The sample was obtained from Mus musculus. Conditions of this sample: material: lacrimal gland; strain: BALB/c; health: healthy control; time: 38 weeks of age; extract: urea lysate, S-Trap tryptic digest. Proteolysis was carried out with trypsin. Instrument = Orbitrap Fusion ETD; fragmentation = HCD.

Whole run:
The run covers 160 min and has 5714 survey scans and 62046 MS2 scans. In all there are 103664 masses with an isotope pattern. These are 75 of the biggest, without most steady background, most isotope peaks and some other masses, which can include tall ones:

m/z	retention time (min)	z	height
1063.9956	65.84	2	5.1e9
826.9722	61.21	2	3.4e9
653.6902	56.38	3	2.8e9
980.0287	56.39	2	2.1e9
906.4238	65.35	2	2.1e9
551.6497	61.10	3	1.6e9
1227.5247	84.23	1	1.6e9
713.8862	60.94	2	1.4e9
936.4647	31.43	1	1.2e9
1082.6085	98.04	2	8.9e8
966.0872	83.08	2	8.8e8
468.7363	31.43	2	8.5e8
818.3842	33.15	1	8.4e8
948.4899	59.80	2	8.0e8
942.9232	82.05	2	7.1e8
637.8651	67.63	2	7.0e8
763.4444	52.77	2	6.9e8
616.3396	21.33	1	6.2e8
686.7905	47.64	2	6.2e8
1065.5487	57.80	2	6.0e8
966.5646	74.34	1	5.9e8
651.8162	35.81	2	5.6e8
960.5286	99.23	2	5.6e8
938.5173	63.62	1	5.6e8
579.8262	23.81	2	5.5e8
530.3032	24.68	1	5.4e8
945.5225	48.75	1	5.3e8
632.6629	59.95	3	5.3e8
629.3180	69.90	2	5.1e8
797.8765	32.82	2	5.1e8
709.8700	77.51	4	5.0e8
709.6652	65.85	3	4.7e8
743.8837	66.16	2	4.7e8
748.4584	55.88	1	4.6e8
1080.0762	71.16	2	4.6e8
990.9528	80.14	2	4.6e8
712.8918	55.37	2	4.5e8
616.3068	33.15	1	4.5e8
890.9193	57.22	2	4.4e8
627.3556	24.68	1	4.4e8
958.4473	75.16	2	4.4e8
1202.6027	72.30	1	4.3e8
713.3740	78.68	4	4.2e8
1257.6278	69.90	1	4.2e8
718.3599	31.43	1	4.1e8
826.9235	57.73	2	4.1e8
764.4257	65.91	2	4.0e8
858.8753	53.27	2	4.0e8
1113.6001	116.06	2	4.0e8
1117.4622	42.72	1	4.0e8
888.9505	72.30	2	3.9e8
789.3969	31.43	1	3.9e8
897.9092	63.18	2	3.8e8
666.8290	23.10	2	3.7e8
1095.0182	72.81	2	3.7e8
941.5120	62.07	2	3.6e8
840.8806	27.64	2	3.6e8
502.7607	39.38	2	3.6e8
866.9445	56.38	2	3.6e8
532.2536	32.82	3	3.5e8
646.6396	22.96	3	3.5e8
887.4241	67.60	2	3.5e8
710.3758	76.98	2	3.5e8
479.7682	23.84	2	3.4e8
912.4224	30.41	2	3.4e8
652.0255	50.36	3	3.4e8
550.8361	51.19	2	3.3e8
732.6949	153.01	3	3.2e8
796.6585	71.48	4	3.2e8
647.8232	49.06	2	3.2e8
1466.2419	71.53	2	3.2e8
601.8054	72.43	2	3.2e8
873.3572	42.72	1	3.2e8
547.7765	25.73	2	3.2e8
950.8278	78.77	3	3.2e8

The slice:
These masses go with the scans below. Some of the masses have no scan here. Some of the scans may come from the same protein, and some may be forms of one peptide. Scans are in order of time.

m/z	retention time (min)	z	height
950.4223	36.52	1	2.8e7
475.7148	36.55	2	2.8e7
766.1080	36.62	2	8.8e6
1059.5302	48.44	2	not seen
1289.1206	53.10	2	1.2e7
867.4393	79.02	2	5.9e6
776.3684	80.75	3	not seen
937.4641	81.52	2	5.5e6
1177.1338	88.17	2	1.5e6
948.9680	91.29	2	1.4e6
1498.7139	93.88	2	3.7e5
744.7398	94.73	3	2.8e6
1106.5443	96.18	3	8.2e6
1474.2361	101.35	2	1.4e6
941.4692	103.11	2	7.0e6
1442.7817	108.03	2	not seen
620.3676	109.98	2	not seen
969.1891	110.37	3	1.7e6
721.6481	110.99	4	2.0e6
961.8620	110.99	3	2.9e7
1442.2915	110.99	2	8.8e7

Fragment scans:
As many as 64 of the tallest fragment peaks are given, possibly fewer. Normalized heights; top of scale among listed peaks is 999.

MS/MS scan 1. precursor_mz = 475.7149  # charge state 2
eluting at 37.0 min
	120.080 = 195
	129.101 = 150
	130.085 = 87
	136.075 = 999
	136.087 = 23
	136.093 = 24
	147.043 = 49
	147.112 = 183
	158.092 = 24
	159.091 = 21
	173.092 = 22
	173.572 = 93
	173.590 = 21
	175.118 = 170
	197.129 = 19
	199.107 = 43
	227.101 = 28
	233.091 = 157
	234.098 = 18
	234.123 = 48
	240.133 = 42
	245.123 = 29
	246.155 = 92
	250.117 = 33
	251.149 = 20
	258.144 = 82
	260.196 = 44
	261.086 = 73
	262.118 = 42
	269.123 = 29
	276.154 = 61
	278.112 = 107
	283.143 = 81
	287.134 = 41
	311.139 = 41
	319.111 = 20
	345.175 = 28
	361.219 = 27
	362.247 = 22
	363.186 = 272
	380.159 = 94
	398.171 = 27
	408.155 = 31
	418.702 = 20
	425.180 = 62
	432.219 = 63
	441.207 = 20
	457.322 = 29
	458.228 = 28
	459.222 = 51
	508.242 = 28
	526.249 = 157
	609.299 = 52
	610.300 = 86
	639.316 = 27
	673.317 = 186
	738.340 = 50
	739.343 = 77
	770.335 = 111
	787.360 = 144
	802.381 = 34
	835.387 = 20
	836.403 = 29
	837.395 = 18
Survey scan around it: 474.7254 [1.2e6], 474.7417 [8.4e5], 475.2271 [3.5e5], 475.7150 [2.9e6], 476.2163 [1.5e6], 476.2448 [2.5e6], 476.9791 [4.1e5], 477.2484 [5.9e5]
Interpreted peaks: 147.112 [y1], 276.154 [y2], 363.186 [y3], 526.249 [y4], 673.317 [y5], 787.360 [y6], 278.112 [b2], 425.180 [b3], 129.101 [y1-H2O], 130.085 [y1-NH3], 258.144 [y2-H2O], 345.175 [y3-H2O], 508.242 [y4-H2O], 770.335 [y6-NH3], 261.086 [b2-NH3], 408.155 [b3-NH3], 250.117 [a2], 234.123 [internal NF-CO], 262.118 [internal NF], 283.143 [internal FY-CO], 311.139 [internal FY], 380.159 [internal FYS-H2O], 398.171 [internal FYS], 120.080 [imm F], 136.075 [imm Y]
Ranking:
1. YNFYSEK [secure, 99%]
From: Protein LEG1 homolog (Leg1, Q8C6C9)

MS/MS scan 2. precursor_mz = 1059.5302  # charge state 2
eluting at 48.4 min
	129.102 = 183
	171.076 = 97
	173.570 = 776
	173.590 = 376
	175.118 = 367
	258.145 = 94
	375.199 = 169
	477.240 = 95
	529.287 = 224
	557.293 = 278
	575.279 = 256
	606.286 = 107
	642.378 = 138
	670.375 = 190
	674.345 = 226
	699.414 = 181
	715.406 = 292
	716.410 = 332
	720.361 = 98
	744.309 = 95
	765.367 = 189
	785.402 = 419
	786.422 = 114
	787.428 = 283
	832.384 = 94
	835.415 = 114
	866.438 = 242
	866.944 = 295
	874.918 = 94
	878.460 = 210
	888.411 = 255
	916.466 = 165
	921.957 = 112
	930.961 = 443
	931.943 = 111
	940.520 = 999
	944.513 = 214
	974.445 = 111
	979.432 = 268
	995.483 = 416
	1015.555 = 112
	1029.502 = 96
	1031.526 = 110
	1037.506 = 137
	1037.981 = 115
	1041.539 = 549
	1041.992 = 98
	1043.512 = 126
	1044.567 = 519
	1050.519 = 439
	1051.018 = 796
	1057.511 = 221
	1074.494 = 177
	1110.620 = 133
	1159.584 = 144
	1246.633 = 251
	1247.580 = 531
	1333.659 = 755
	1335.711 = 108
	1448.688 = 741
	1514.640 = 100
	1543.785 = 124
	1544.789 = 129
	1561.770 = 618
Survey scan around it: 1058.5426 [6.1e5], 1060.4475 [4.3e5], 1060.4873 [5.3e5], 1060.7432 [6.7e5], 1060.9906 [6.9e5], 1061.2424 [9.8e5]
Interpreted peaks: 175.118 [y1], 375.199 [y3], 575.279 [y5], 674.345 [y6], 787.428 [y7], 916.466 [y8], 1044.567 [y9], 1159.584 [y10], 1246.633 [y11], 1333.659 [y12], 1448.688 [y13], 1561.770 [y14], 866.438 [y16^2], 930.961 [y17^2], 995.483 [y18^2], 258.145 [b2], 557.293 [b5], 670.375 [b6], 785.402 [b7], 1074.494 [b10], 1543.785 [b14], 921.957 [y17-H2O^2], 642.378 [a6], 1050.519 [prec-H2O^2], 1051.018 [prec-NH3^2], 866.944 [y16^2 13C], 1544.789 [b14 13C]
Ranking:
1. KEEGIIDSSDKEIVAEAER [secure, 99%]
From: Eukaryotic translation initiation factor 5 (Eif5, P59325)

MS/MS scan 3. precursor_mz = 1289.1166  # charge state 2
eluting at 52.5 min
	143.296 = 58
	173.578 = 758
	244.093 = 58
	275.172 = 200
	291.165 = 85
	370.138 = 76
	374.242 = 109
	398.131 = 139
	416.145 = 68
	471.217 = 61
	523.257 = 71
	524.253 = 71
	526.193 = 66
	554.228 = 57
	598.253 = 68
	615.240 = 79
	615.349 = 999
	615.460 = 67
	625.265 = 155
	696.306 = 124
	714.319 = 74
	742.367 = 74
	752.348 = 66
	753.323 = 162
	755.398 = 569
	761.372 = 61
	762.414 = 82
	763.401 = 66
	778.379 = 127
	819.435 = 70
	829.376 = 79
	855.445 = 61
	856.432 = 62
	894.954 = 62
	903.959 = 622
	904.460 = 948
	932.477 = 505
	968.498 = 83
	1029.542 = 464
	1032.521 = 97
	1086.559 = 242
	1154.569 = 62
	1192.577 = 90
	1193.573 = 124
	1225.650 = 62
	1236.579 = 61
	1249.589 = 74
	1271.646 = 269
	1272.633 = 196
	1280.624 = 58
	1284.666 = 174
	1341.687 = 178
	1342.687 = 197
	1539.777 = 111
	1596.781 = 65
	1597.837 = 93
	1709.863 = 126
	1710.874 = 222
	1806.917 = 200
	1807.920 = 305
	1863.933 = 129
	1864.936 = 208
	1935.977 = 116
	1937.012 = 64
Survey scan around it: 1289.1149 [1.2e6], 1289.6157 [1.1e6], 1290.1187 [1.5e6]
Interpreted peaks: no ion series assigned
Ranking: no confident match

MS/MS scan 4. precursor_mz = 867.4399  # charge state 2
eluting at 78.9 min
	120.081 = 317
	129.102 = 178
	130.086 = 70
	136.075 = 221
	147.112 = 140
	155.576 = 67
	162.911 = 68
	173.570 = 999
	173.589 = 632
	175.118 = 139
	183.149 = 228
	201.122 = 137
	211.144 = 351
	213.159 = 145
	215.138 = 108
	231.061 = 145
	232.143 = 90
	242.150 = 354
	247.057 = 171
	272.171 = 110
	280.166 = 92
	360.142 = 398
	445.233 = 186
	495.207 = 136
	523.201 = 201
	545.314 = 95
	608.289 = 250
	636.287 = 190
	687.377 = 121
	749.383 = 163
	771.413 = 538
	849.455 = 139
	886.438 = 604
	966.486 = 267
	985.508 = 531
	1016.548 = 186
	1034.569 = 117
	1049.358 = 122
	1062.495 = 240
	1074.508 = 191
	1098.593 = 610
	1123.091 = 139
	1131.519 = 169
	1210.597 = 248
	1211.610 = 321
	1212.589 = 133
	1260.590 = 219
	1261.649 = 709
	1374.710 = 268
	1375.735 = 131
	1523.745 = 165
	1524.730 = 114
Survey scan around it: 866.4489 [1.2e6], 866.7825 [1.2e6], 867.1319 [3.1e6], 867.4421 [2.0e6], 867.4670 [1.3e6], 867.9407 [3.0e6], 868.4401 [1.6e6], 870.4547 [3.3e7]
Interpreted peaks: 175.118 [y1], 272.171 [y2], 771.413 [y8], 886.438 [y9], 985.508 [y10], 1098.593 [y11], 1261.649 [y12], 1523.745 [y14], 211.144 [b2], 360.142 [b3], 636.287 [b5], 749.383 [b6], 183.149 [a2], 136.075 [imm Y]
Ranking:
1. LPC[+45.9877]IYLVDSGGANLPR [secure, 99%]
From: Methylcrotonoyl-CoA carboxylase beta chain, mitochondrial (Mccc2, Q3ULD5)

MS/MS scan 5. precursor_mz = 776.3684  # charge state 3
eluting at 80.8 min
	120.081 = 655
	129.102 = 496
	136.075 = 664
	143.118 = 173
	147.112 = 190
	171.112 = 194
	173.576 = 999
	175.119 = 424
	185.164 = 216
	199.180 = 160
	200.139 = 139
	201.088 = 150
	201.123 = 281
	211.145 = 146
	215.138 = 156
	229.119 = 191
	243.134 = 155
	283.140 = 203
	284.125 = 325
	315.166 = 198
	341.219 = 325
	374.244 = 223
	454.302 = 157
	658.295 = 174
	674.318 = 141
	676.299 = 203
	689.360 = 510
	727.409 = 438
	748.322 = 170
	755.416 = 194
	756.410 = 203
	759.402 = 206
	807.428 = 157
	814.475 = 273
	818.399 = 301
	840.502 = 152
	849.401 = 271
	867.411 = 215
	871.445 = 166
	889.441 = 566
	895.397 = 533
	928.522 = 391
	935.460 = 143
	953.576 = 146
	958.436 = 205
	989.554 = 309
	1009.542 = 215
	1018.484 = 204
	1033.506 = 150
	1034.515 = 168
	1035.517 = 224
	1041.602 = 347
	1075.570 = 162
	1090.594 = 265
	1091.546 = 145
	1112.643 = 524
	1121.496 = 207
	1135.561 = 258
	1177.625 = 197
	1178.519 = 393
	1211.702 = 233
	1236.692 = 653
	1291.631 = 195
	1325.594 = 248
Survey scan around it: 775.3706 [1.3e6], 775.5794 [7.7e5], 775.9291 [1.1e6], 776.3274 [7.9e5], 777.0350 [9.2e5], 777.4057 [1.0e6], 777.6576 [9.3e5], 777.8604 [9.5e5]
Interpreted peaks: 175.119 [y1], 689.360 [y6], 818.399 [y7], 889.441 [y8], 748.322 [b6], 895.397 [b7], 1178.519 [b10], 1325.594 [b11], 284.125 [internal PAD], 120.081 [imm F]
Ranking:
1. REFEDAFPADFIAEGIDQTR [probable, 90%]
From: Isoleucine--tRNA ligase, cytoplasmic (Iars1, Q8BU30)

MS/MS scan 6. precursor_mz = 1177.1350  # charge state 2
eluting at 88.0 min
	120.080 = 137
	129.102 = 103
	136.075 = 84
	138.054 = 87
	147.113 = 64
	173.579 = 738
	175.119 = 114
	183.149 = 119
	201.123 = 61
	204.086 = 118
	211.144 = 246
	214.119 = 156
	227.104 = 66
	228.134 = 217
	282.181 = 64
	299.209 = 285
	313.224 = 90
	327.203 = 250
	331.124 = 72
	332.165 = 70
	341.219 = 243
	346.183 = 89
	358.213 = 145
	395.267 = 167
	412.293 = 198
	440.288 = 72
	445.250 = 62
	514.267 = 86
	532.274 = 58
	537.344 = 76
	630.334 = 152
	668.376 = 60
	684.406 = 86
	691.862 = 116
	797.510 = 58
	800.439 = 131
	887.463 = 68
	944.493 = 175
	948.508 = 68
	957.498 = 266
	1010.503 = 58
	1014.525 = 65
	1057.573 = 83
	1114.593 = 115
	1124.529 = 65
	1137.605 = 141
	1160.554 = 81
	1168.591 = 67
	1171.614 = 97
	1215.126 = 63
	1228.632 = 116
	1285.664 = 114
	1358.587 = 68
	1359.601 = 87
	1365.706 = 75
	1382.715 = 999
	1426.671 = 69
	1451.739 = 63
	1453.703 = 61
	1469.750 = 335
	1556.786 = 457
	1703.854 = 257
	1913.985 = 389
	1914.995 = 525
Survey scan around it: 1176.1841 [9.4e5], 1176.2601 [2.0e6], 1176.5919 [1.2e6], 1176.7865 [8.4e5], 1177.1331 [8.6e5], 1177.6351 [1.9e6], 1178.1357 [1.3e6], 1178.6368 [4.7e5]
Interpreted peaks: 175.119 [y1], 346.183 [y4], 630.334 [y8], 800.439 [y10], 887.463 [y11], 944.493 [y12], 1057.573 [y13], 1114.593 [y14], 1171.614 [y15], 1228.632 [y16], 1285.664 [y17], 1382.715 [y18], 691.862 [y18^2], 1469.750 [y19], 1556.786 [y20], 1703.854 [y21], 1913.985 [y23], 957.498 [y23^2], 214.119 [b3], 327.203 [b4], 440.288 [b5], 537.344 [b6], 1451.739 [y19-H2O], 129.102 [a2], 299.209 [a4], 412.293 [a5], 183.149 [internal LP-CO], 211.144 [internal LP], 228.134 [internal GGL], 341.219 [internal GGLL], 358.213 [internal PLF], 532.274 [internal PLFSS], 120.080 [imm F], 1914.995 [y23 13C]
Ranking:
1. VGGLLPLFSSPGGGGLGSGLGGGLGGGR [secure, 99%]
From: Mannosyl-oligosaccharide 1,2-alpha-mannosidase IA (Man1a1, P45700)

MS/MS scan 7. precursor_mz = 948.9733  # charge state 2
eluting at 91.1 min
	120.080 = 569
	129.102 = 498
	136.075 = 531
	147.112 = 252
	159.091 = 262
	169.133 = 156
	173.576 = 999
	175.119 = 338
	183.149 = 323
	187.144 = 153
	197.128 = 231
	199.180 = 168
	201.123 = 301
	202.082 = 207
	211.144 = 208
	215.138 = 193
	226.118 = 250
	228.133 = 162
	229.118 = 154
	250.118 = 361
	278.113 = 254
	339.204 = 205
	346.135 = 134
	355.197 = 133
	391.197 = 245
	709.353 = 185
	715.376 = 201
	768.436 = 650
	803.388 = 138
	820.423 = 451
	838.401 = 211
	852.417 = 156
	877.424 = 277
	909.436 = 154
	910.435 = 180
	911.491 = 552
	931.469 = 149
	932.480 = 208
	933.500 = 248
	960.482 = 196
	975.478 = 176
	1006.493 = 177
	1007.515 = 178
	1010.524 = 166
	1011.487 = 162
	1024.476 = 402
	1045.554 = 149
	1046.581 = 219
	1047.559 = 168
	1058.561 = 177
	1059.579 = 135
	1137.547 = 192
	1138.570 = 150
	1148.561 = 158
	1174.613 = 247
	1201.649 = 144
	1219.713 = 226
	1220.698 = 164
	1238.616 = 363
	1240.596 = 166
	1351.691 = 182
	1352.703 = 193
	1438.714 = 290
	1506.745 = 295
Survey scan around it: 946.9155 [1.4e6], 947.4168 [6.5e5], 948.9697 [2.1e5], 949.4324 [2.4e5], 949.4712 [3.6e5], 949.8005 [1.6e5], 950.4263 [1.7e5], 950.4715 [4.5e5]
Interpreted peaks: 147.112 [y1], 709.353 [y6], 838.401 [y7], 1024.476 [y8], 1137.547 [y9], 1238.616 [y10], 1351.691 [y11], 1438.714 [y12], 202.082 [b2], 346.135 [b4], 129.102 [y1-H2O], 960.482 [y8-CH4SO], 1174.613 [y10-CH4SO], 159.091 [imm W], 1352.703 [y11 13C]
Ranking:
1. NSGSLSLTLWENLM[+15.9949]STK [secure, 99%]
From: Protein LEG1 homolog (Leg1, Q8C6C9)

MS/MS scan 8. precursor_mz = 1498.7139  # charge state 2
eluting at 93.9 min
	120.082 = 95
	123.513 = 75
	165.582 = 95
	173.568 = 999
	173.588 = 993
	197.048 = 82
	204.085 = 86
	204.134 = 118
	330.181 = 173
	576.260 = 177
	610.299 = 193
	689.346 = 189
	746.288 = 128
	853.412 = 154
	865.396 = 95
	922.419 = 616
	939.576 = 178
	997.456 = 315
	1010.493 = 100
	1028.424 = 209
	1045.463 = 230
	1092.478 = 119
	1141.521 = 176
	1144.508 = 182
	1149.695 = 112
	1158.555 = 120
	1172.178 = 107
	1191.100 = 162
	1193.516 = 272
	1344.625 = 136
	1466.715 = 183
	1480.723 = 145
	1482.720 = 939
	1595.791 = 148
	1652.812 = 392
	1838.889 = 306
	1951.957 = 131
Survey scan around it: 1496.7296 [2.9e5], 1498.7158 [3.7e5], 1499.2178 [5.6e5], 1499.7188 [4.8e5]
Interpreted peaks: 610.299 [y5], 997.456 [y8], 1144.508 [y9], 1482.720 [y12], 1595.791 [y13], 1652.812 [y14], 1838.889 [y15], 1951.957 [y16], 1045.463 [b9], 1158.555 [b10], 1344.625 [b11], 922.419 [y7-H2O], 1028.424 [b9-NH3], 1141.521 [b10-NH3], 120.082 [imm F]
Ranking:
1. YGPENEQNLLWGLPLQFGW[+15.9949]QYQSGR [uncertain, 40%]
From: Protein LEG1 homolog (Leg1, Q8C6C9), if the peptide is right

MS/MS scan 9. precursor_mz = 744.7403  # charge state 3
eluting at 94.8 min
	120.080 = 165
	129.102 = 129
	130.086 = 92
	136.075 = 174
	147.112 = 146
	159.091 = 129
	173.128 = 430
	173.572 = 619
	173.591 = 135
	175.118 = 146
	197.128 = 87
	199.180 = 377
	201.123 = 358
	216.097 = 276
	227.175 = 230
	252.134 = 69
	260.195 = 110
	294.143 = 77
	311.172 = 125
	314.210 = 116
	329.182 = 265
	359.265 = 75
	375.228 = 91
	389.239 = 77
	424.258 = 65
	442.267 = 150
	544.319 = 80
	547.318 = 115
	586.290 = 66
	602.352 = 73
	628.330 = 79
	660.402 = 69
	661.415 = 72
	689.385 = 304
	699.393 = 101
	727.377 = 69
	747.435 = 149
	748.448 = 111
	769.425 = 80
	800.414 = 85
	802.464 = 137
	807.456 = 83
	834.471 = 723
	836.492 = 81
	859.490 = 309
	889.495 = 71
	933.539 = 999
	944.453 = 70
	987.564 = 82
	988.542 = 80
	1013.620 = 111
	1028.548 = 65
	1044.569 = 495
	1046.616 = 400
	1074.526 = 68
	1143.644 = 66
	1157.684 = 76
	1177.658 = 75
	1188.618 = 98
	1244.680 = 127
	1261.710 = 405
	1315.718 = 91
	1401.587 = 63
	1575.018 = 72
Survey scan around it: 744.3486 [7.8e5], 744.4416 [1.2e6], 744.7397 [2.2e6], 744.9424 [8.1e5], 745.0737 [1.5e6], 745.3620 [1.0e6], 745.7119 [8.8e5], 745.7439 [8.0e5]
Interpreted peaks: 147.112 [y1], 389.239 [y3], 602.352 [y5], 689.385 [y6], 802.464 [y7], 859.490 [y8], 987.564 [y9], 1044.569 [y10], 1143.644 [y11], 1244.680 [y12], 1315.718 [y13], 201.123 [b2], 314.210 [b3], 988.542 [b11], 129.102 [y1-H2O], 130.086 [y1-NH3], 699.393 [y14-NH3^2], 628.330 [b7-H2O], 800.414 [b9-H2O], 173.128 [a2], 329.182 [internal ATVG]
Ranking:
1. SLLSSASATVATVGQGISNVIEK [secure, 99%]
From: Protein FAM114A2 (Fam114a2, Q8VE88)

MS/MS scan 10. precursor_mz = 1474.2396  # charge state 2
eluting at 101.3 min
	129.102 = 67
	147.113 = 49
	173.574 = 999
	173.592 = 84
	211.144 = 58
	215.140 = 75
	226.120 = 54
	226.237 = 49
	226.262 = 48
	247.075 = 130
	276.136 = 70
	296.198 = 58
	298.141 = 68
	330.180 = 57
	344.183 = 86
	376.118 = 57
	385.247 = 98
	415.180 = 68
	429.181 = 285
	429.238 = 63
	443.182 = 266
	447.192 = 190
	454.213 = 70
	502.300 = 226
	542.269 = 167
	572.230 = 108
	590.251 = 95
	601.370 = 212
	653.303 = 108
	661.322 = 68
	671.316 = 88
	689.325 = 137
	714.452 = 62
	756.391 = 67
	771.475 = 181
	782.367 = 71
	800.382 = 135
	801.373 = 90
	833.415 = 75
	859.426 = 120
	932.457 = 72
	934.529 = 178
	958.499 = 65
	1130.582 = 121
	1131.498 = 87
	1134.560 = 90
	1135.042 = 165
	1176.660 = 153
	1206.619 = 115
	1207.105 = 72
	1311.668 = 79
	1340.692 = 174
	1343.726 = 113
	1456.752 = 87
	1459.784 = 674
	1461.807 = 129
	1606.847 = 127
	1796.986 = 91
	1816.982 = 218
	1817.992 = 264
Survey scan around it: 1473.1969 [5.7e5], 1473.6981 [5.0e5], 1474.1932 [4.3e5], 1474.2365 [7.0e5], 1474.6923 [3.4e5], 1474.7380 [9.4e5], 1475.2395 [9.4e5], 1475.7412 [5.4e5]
Interpreted peaks: 147.113 [y1], 502.300 [y5], 601.370 [y6], 714.452 [y7], 771.475 [y8], 934.529 [y9], 1176.660 [y11], 1459.784 [y14], 1606.847 [y15], 1816.982 [y17], 247.075 [b2], 447.192 [b4], 689.325 [b6], 1131.498 [b10], 129.102 [y1-H2O], 429.181 [b4-H2O], 542.269 [b5-H2O], 671.316 [b6-H2O], 661.322 [a6], 344.183 [internal TIE], 429.238 [internal DVTI], 443.182 [internal EPSE], 1817.992 [y17 13C]
Ranking:
1. MDVTIEPSEEPLFPADELYGIVGANLK [secure, 99%]
From: Methylcrotonoyl-CoA carboxylase beta chain, mitochondrial (Mccc2, Q3ULD5)

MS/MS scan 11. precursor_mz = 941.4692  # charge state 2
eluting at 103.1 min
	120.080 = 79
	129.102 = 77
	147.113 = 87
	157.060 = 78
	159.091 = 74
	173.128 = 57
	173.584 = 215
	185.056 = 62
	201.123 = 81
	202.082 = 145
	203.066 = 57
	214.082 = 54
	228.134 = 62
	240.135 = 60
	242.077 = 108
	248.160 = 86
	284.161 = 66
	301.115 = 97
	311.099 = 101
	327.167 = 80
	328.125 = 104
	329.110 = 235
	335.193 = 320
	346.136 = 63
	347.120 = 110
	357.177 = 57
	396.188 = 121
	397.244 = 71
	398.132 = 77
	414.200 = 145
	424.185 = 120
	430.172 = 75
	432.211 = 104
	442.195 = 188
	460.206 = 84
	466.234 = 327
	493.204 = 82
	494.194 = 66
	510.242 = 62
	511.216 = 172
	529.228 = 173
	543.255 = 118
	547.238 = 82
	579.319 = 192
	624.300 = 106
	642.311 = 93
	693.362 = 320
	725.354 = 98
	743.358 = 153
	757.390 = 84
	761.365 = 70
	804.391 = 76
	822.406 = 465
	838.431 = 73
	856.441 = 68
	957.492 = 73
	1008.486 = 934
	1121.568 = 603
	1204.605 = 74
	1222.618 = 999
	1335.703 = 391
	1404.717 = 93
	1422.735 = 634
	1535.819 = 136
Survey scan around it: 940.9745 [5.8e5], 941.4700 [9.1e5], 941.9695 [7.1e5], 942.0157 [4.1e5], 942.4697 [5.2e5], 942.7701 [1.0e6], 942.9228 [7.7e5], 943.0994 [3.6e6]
Interpreted peaks: 147.113 [y1], 248.160 [y2], 335.193 [y3], 466.234 [y4], 579.319 [y5], 693.362 [y6], 822.406 [y7], 1008.486 [y8], 1121.568 [y9], 1222.618 [y10], 1335.703 [y11], 1422.735 [y12], 1535.819 [y13], 203.066 [b2], 347.120 [b4], 460.206 [b5], 547.238 [b6], 761.365 [b8], 129.102 [y1-H2O], 804.391 [y7-H2O], 1204.605 [y10-H2O], 1404.717 [y12-H2O], 185.056 [b2-H2O], 242.077 [b3-H2O], 329.110 [b4-H2O], 442.195 [b5-H2O], 529.228 [b6-H2O], 642.311 [b7-H2O], 743.358 [b8-H2O], 856.441 [b9-H2O], 432.211 [a5], 173.128 [internal SL-CO], 201.123 [internal SL], 228.134 [internal NL], 357.177 [internal ENL], 430.172 [internal WEN], 543.255 [internal LWEN], 159.091 [imm W]
Ranking:
1. N[+0.9840]SGSLSLTLWENLMSTK [secure, 98%]
From: Protein LEG1 homolog (Leg1, Q8C6C9)

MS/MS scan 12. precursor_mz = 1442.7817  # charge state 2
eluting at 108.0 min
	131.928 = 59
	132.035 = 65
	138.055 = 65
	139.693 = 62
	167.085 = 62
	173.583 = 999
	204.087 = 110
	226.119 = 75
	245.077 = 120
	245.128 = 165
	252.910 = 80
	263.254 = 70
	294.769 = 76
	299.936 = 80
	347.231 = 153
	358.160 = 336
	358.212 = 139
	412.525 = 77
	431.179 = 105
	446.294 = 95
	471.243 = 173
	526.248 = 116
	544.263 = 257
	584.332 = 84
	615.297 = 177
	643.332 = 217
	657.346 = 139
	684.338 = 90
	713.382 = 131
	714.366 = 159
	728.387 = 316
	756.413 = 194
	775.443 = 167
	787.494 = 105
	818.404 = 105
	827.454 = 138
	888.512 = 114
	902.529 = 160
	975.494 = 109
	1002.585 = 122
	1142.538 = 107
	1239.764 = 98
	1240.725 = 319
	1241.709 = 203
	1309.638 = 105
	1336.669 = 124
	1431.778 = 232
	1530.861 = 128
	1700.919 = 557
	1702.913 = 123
Interpreted peaks: 347.231 [y3], 446.294 [y4], 787.494 [y7], 902.529 [y8], 1240.725 [y11], 1700.919 [y15], 643.332 [b6], 756.413 [b7], 827.454 [b8], 358.212 [internal PFI], 431.179 [internal VDTD]
Ranking:
1. VLVDTDIAPFIPDFTPLQN[+0.9840]EVLVSLK [probable, 90%]
From: Protein LEG1 homolog (Leg1, Q8C6C9)

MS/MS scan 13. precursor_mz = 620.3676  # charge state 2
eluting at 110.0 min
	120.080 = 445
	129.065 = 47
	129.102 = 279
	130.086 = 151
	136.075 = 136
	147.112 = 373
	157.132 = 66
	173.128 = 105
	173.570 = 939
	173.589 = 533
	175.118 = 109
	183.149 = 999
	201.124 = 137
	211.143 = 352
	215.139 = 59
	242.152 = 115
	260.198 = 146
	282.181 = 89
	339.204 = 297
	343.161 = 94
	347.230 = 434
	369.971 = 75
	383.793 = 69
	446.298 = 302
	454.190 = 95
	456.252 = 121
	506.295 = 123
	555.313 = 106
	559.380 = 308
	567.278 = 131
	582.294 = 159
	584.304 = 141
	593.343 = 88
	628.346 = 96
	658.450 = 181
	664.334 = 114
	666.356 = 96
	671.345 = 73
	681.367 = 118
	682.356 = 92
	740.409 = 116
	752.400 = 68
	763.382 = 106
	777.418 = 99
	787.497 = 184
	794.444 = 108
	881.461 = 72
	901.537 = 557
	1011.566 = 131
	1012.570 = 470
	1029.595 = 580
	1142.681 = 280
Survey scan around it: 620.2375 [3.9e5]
Relative to scan 12, the neutral mass is about 1644.83 Da lighter. The peaks in common include that scan's y3, y4 and y7.
Interpreted peaks: 147.112 [y1], 260.198 [y2], 347.230 [y3], 446.298 [y4], 559.380 [y5], 658.450 [y6], 787.497 [y7], 901.537 [y8], 1029.595 [y9], 1142.681 [y10], 211.143 [b2], 339.204 [b3], 582.294 [b5], 794.444 [b7], 129.102 [y1-H2O], 130.086 [y1-NH3], 1012.570 [y9-NH3], 506.295 [y9-H2O^2], 664.334 [b6-NH3], 777.418 [b7-NH3], 183.149 [a2], 173.128 [internal SL-CO], 201.124 [internal SL], 242.152 [internal LQ], 343.161 [internal NEV]
Ranking:
1. PLQNEVLVSLK [secure, 99%]
From: Protein LEG1 homolog (Leg1, Q8C6C9)

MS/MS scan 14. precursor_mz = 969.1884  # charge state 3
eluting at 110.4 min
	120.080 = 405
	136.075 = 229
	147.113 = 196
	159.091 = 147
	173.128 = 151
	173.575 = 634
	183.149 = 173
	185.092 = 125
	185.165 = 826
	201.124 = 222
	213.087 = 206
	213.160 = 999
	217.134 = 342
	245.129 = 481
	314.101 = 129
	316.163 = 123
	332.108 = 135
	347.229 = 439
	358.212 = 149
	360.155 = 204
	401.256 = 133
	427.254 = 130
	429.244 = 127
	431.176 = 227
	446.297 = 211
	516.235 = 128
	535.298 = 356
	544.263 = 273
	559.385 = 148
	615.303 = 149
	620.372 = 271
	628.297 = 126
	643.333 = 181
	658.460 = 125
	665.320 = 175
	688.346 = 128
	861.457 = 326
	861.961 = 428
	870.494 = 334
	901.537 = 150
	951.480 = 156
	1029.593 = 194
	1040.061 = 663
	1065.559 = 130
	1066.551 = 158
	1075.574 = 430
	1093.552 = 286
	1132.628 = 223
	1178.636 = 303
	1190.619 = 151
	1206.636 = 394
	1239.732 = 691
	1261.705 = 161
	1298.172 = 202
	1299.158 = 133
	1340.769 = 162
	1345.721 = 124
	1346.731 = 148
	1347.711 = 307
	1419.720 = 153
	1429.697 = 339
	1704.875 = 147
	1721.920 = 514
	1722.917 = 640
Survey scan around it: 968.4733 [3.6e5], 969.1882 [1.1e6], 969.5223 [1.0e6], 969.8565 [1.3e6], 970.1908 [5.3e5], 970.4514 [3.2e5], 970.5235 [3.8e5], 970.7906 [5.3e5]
Relative to scan 12, the neutral mass is about 20.99 Da heavier. The peaks in common include scan 12's b6, y3 and y4. Shifted by that mass: scan 12's y15 to 1721.920.
Interpreted peaks: 147.113 [y1], 347.229 [y3], 446.297 [y4], 559.385 [y5], 901.537 [y8], 1029.593 [y9], 1239.732 [y11], 620.372 [y11^2], 1340.769 [y12], 1721.920 [y15], 861.457 [y15^2], 1040.061 [y18^2], 1075.574 [y19^2], 213.160 [b2], 427.254 [b4], 643.333 [b6], 1704.875 [y15-NH3], 185.165 [a2], 173.128 [internal SL-CO], 201.124 [internal SL], 217.134 [internal PF-CO], 245.129 [internal PF], 314.101 [internal DTD-H2O], 316.163 [internal APF], 332.108 [internal DTD], 358.212 [internal PFI], 431.176 [internal VDTD], 120.080 [imm F], 861.961 [y15^2 13C], 1722.917 [y15 13C]
Ranking:
1. VLVDTDIAPFIPDFTPLQNEVLVSLK + a sodium ion in place of a proton (+21.982 Da) (site open) [probable, 90%]
From: Protein LEG1 homolog (Leg1, Q8C6C9)

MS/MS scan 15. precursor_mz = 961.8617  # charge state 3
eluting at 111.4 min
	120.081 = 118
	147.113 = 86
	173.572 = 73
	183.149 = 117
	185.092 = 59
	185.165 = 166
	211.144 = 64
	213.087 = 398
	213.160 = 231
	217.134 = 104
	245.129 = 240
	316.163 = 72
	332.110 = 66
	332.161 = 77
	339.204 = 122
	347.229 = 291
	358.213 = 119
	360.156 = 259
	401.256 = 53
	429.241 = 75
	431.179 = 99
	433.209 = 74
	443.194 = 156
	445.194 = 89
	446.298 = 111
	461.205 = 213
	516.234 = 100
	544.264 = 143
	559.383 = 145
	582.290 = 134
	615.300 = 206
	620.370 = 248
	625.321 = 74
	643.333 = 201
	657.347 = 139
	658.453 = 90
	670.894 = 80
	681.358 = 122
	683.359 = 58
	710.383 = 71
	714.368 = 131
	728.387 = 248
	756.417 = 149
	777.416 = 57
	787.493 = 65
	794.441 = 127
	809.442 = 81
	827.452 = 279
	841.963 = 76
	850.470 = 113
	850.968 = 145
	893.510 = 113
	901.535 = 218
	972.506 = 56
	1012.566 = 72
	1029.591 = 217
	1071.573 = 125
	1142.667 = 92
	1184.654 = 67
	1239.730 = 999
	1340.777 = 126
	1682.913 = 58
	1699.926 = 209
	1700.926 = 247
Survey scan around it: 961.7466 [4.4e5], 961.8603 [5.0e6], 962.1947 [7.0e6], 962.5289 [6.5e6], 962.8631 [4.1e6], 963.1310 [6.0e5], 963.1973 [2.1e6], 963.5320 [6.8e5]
Compared with scan 12, the neutral mass is about 0.99 Da lighter. The peaks in common include that scan's b6, b7, b8, y3, y4 and y7. Moved by the same mass: scan 12's y8 to 901.535, y11 to 1239.730, y15 to 1699.926.
Interpreted peaks: 147.113 [y1], 347.229 [y3], 446.298 [y4], 559.383 [y5], 658.453 [y6], 787.493 [y7], 901.535 [y8], 1029.591 [y9], 1239.730 [y11], 620.370 [y11^2], 1340.777 [y12], 670.894 [y12^2], 1699.926 [y15], 850.470 [y15^2], 213.160 [b2], 643.333 [b6], 756.417 [b7], 827.452 [b8], 1071.573 [b10], 1184.654 [b11], 1012.566 [y9-NH3], 1682.913 [y15-NH3], 625.321 [b6-H2O], 809.442 [b8-H2O], 185.165 [a2], 183.149 [internal IP-CO], 185.092 [internal PD-CO], 211.144 [internal IP], 213.087 [internal PD], 217.134 [internal PF-CO], 245.129 [internal PF], 332.110 [internal DTD], 339.204 [internal PLQ], 358.213 [internal PFI], 360.156 [internal PDF], 431.179 [internal VDTD], 445.194 [internal DTDI], 461.205 [internal PDFT], 582.290 [internal PLQNE], 681.358 [internal PLQNEV], 120.081 [imm F], 850.968 [y15^2 13C], 1700.926 [y15 13C]
Ranking:
1. VLVDTDIAPFIPDFTPLQNEVLVSLK [secure, 99%]
From: Protein LEG1 homolog (Leg1, Q8C6C9)

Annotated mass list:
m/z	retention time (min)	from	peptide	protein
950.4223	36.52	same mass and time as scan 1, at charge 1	YNFYSEK	Leg1
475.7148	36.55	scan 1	YNFYSEK	Leg1
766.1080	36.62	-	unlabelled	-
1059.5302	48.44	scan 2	KEEGIIDSSDKEIVAEAER	Eif5
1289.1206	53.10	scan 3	unlabelled	-
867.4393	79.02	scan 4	LPC[+45.9877]IYLVDSGGANLPR	Mccc2
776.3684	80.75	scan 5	REFEDAFPADFIAEGIDQTR	Iars1
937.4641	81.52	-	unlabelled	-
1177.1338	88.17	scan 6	VGGLLPLFSSPGGGGLGSGLGGGLGGGR	Man1a1
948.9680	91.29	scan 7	NSGSLSLTLWENLM[+15.9949]STK	Leg1
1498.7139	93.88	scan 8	YGPENEQNLLWGLPLQFGW[+15.9949]QYQSGR (only a guess)	Leg1, if the peptide is right
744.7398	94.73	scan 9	SLLSSASATVATVGQGISNVIEK	Fam114a2
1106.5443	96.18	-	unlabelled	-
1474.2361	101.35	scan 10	MDVTIEPSEEPLFPADELYGIVGANLK	Mccc2
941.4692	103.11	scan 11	N[+0.9840]SGSLSLTLWENLMSTK	Leg1
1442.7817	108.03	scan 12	VLVDTDIAPFIPDFTPLQN[+0.9840]EVLVSLK	Leg1
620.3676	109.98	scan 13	PLQNEVLVSLK	Leg1
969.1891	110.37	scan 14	VLVDTDIAPFIPDFTPLQNEVLVSLK + a sodium ion in place of a proton (+21.982 Da) (site open)	Leg1
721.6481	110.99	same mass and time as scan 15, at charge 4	VLVDTDIAPFIPDFTPLQNEVLVSLK	Leg1
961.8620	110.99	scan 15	VLVDTDIAPFIPDFTPLQNEVLVSLK	Leg1
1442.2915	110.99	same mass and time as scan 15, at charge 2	VLVDTDIAPFIPDFTPLQNEVLVSLK	Leg1

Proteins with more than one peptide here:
- Scans 1, 7, 11, 12, 13, 14 and 15: 4 peptides of Protein LEG1 homolog (Leg1, Q8C6C9). These scans cover residues 226-232, 270-295 and 303-319 of its 337 residues. Scan 8 may belong here too.
- Scans 4 and 10: 2 peptides of Methylcrotonoyl-CoA carboxylase beta chain, mitochondrial (Mccc2, Q3ULD5). These scans cover residues 165-180 and 300-326 of its 563 residues.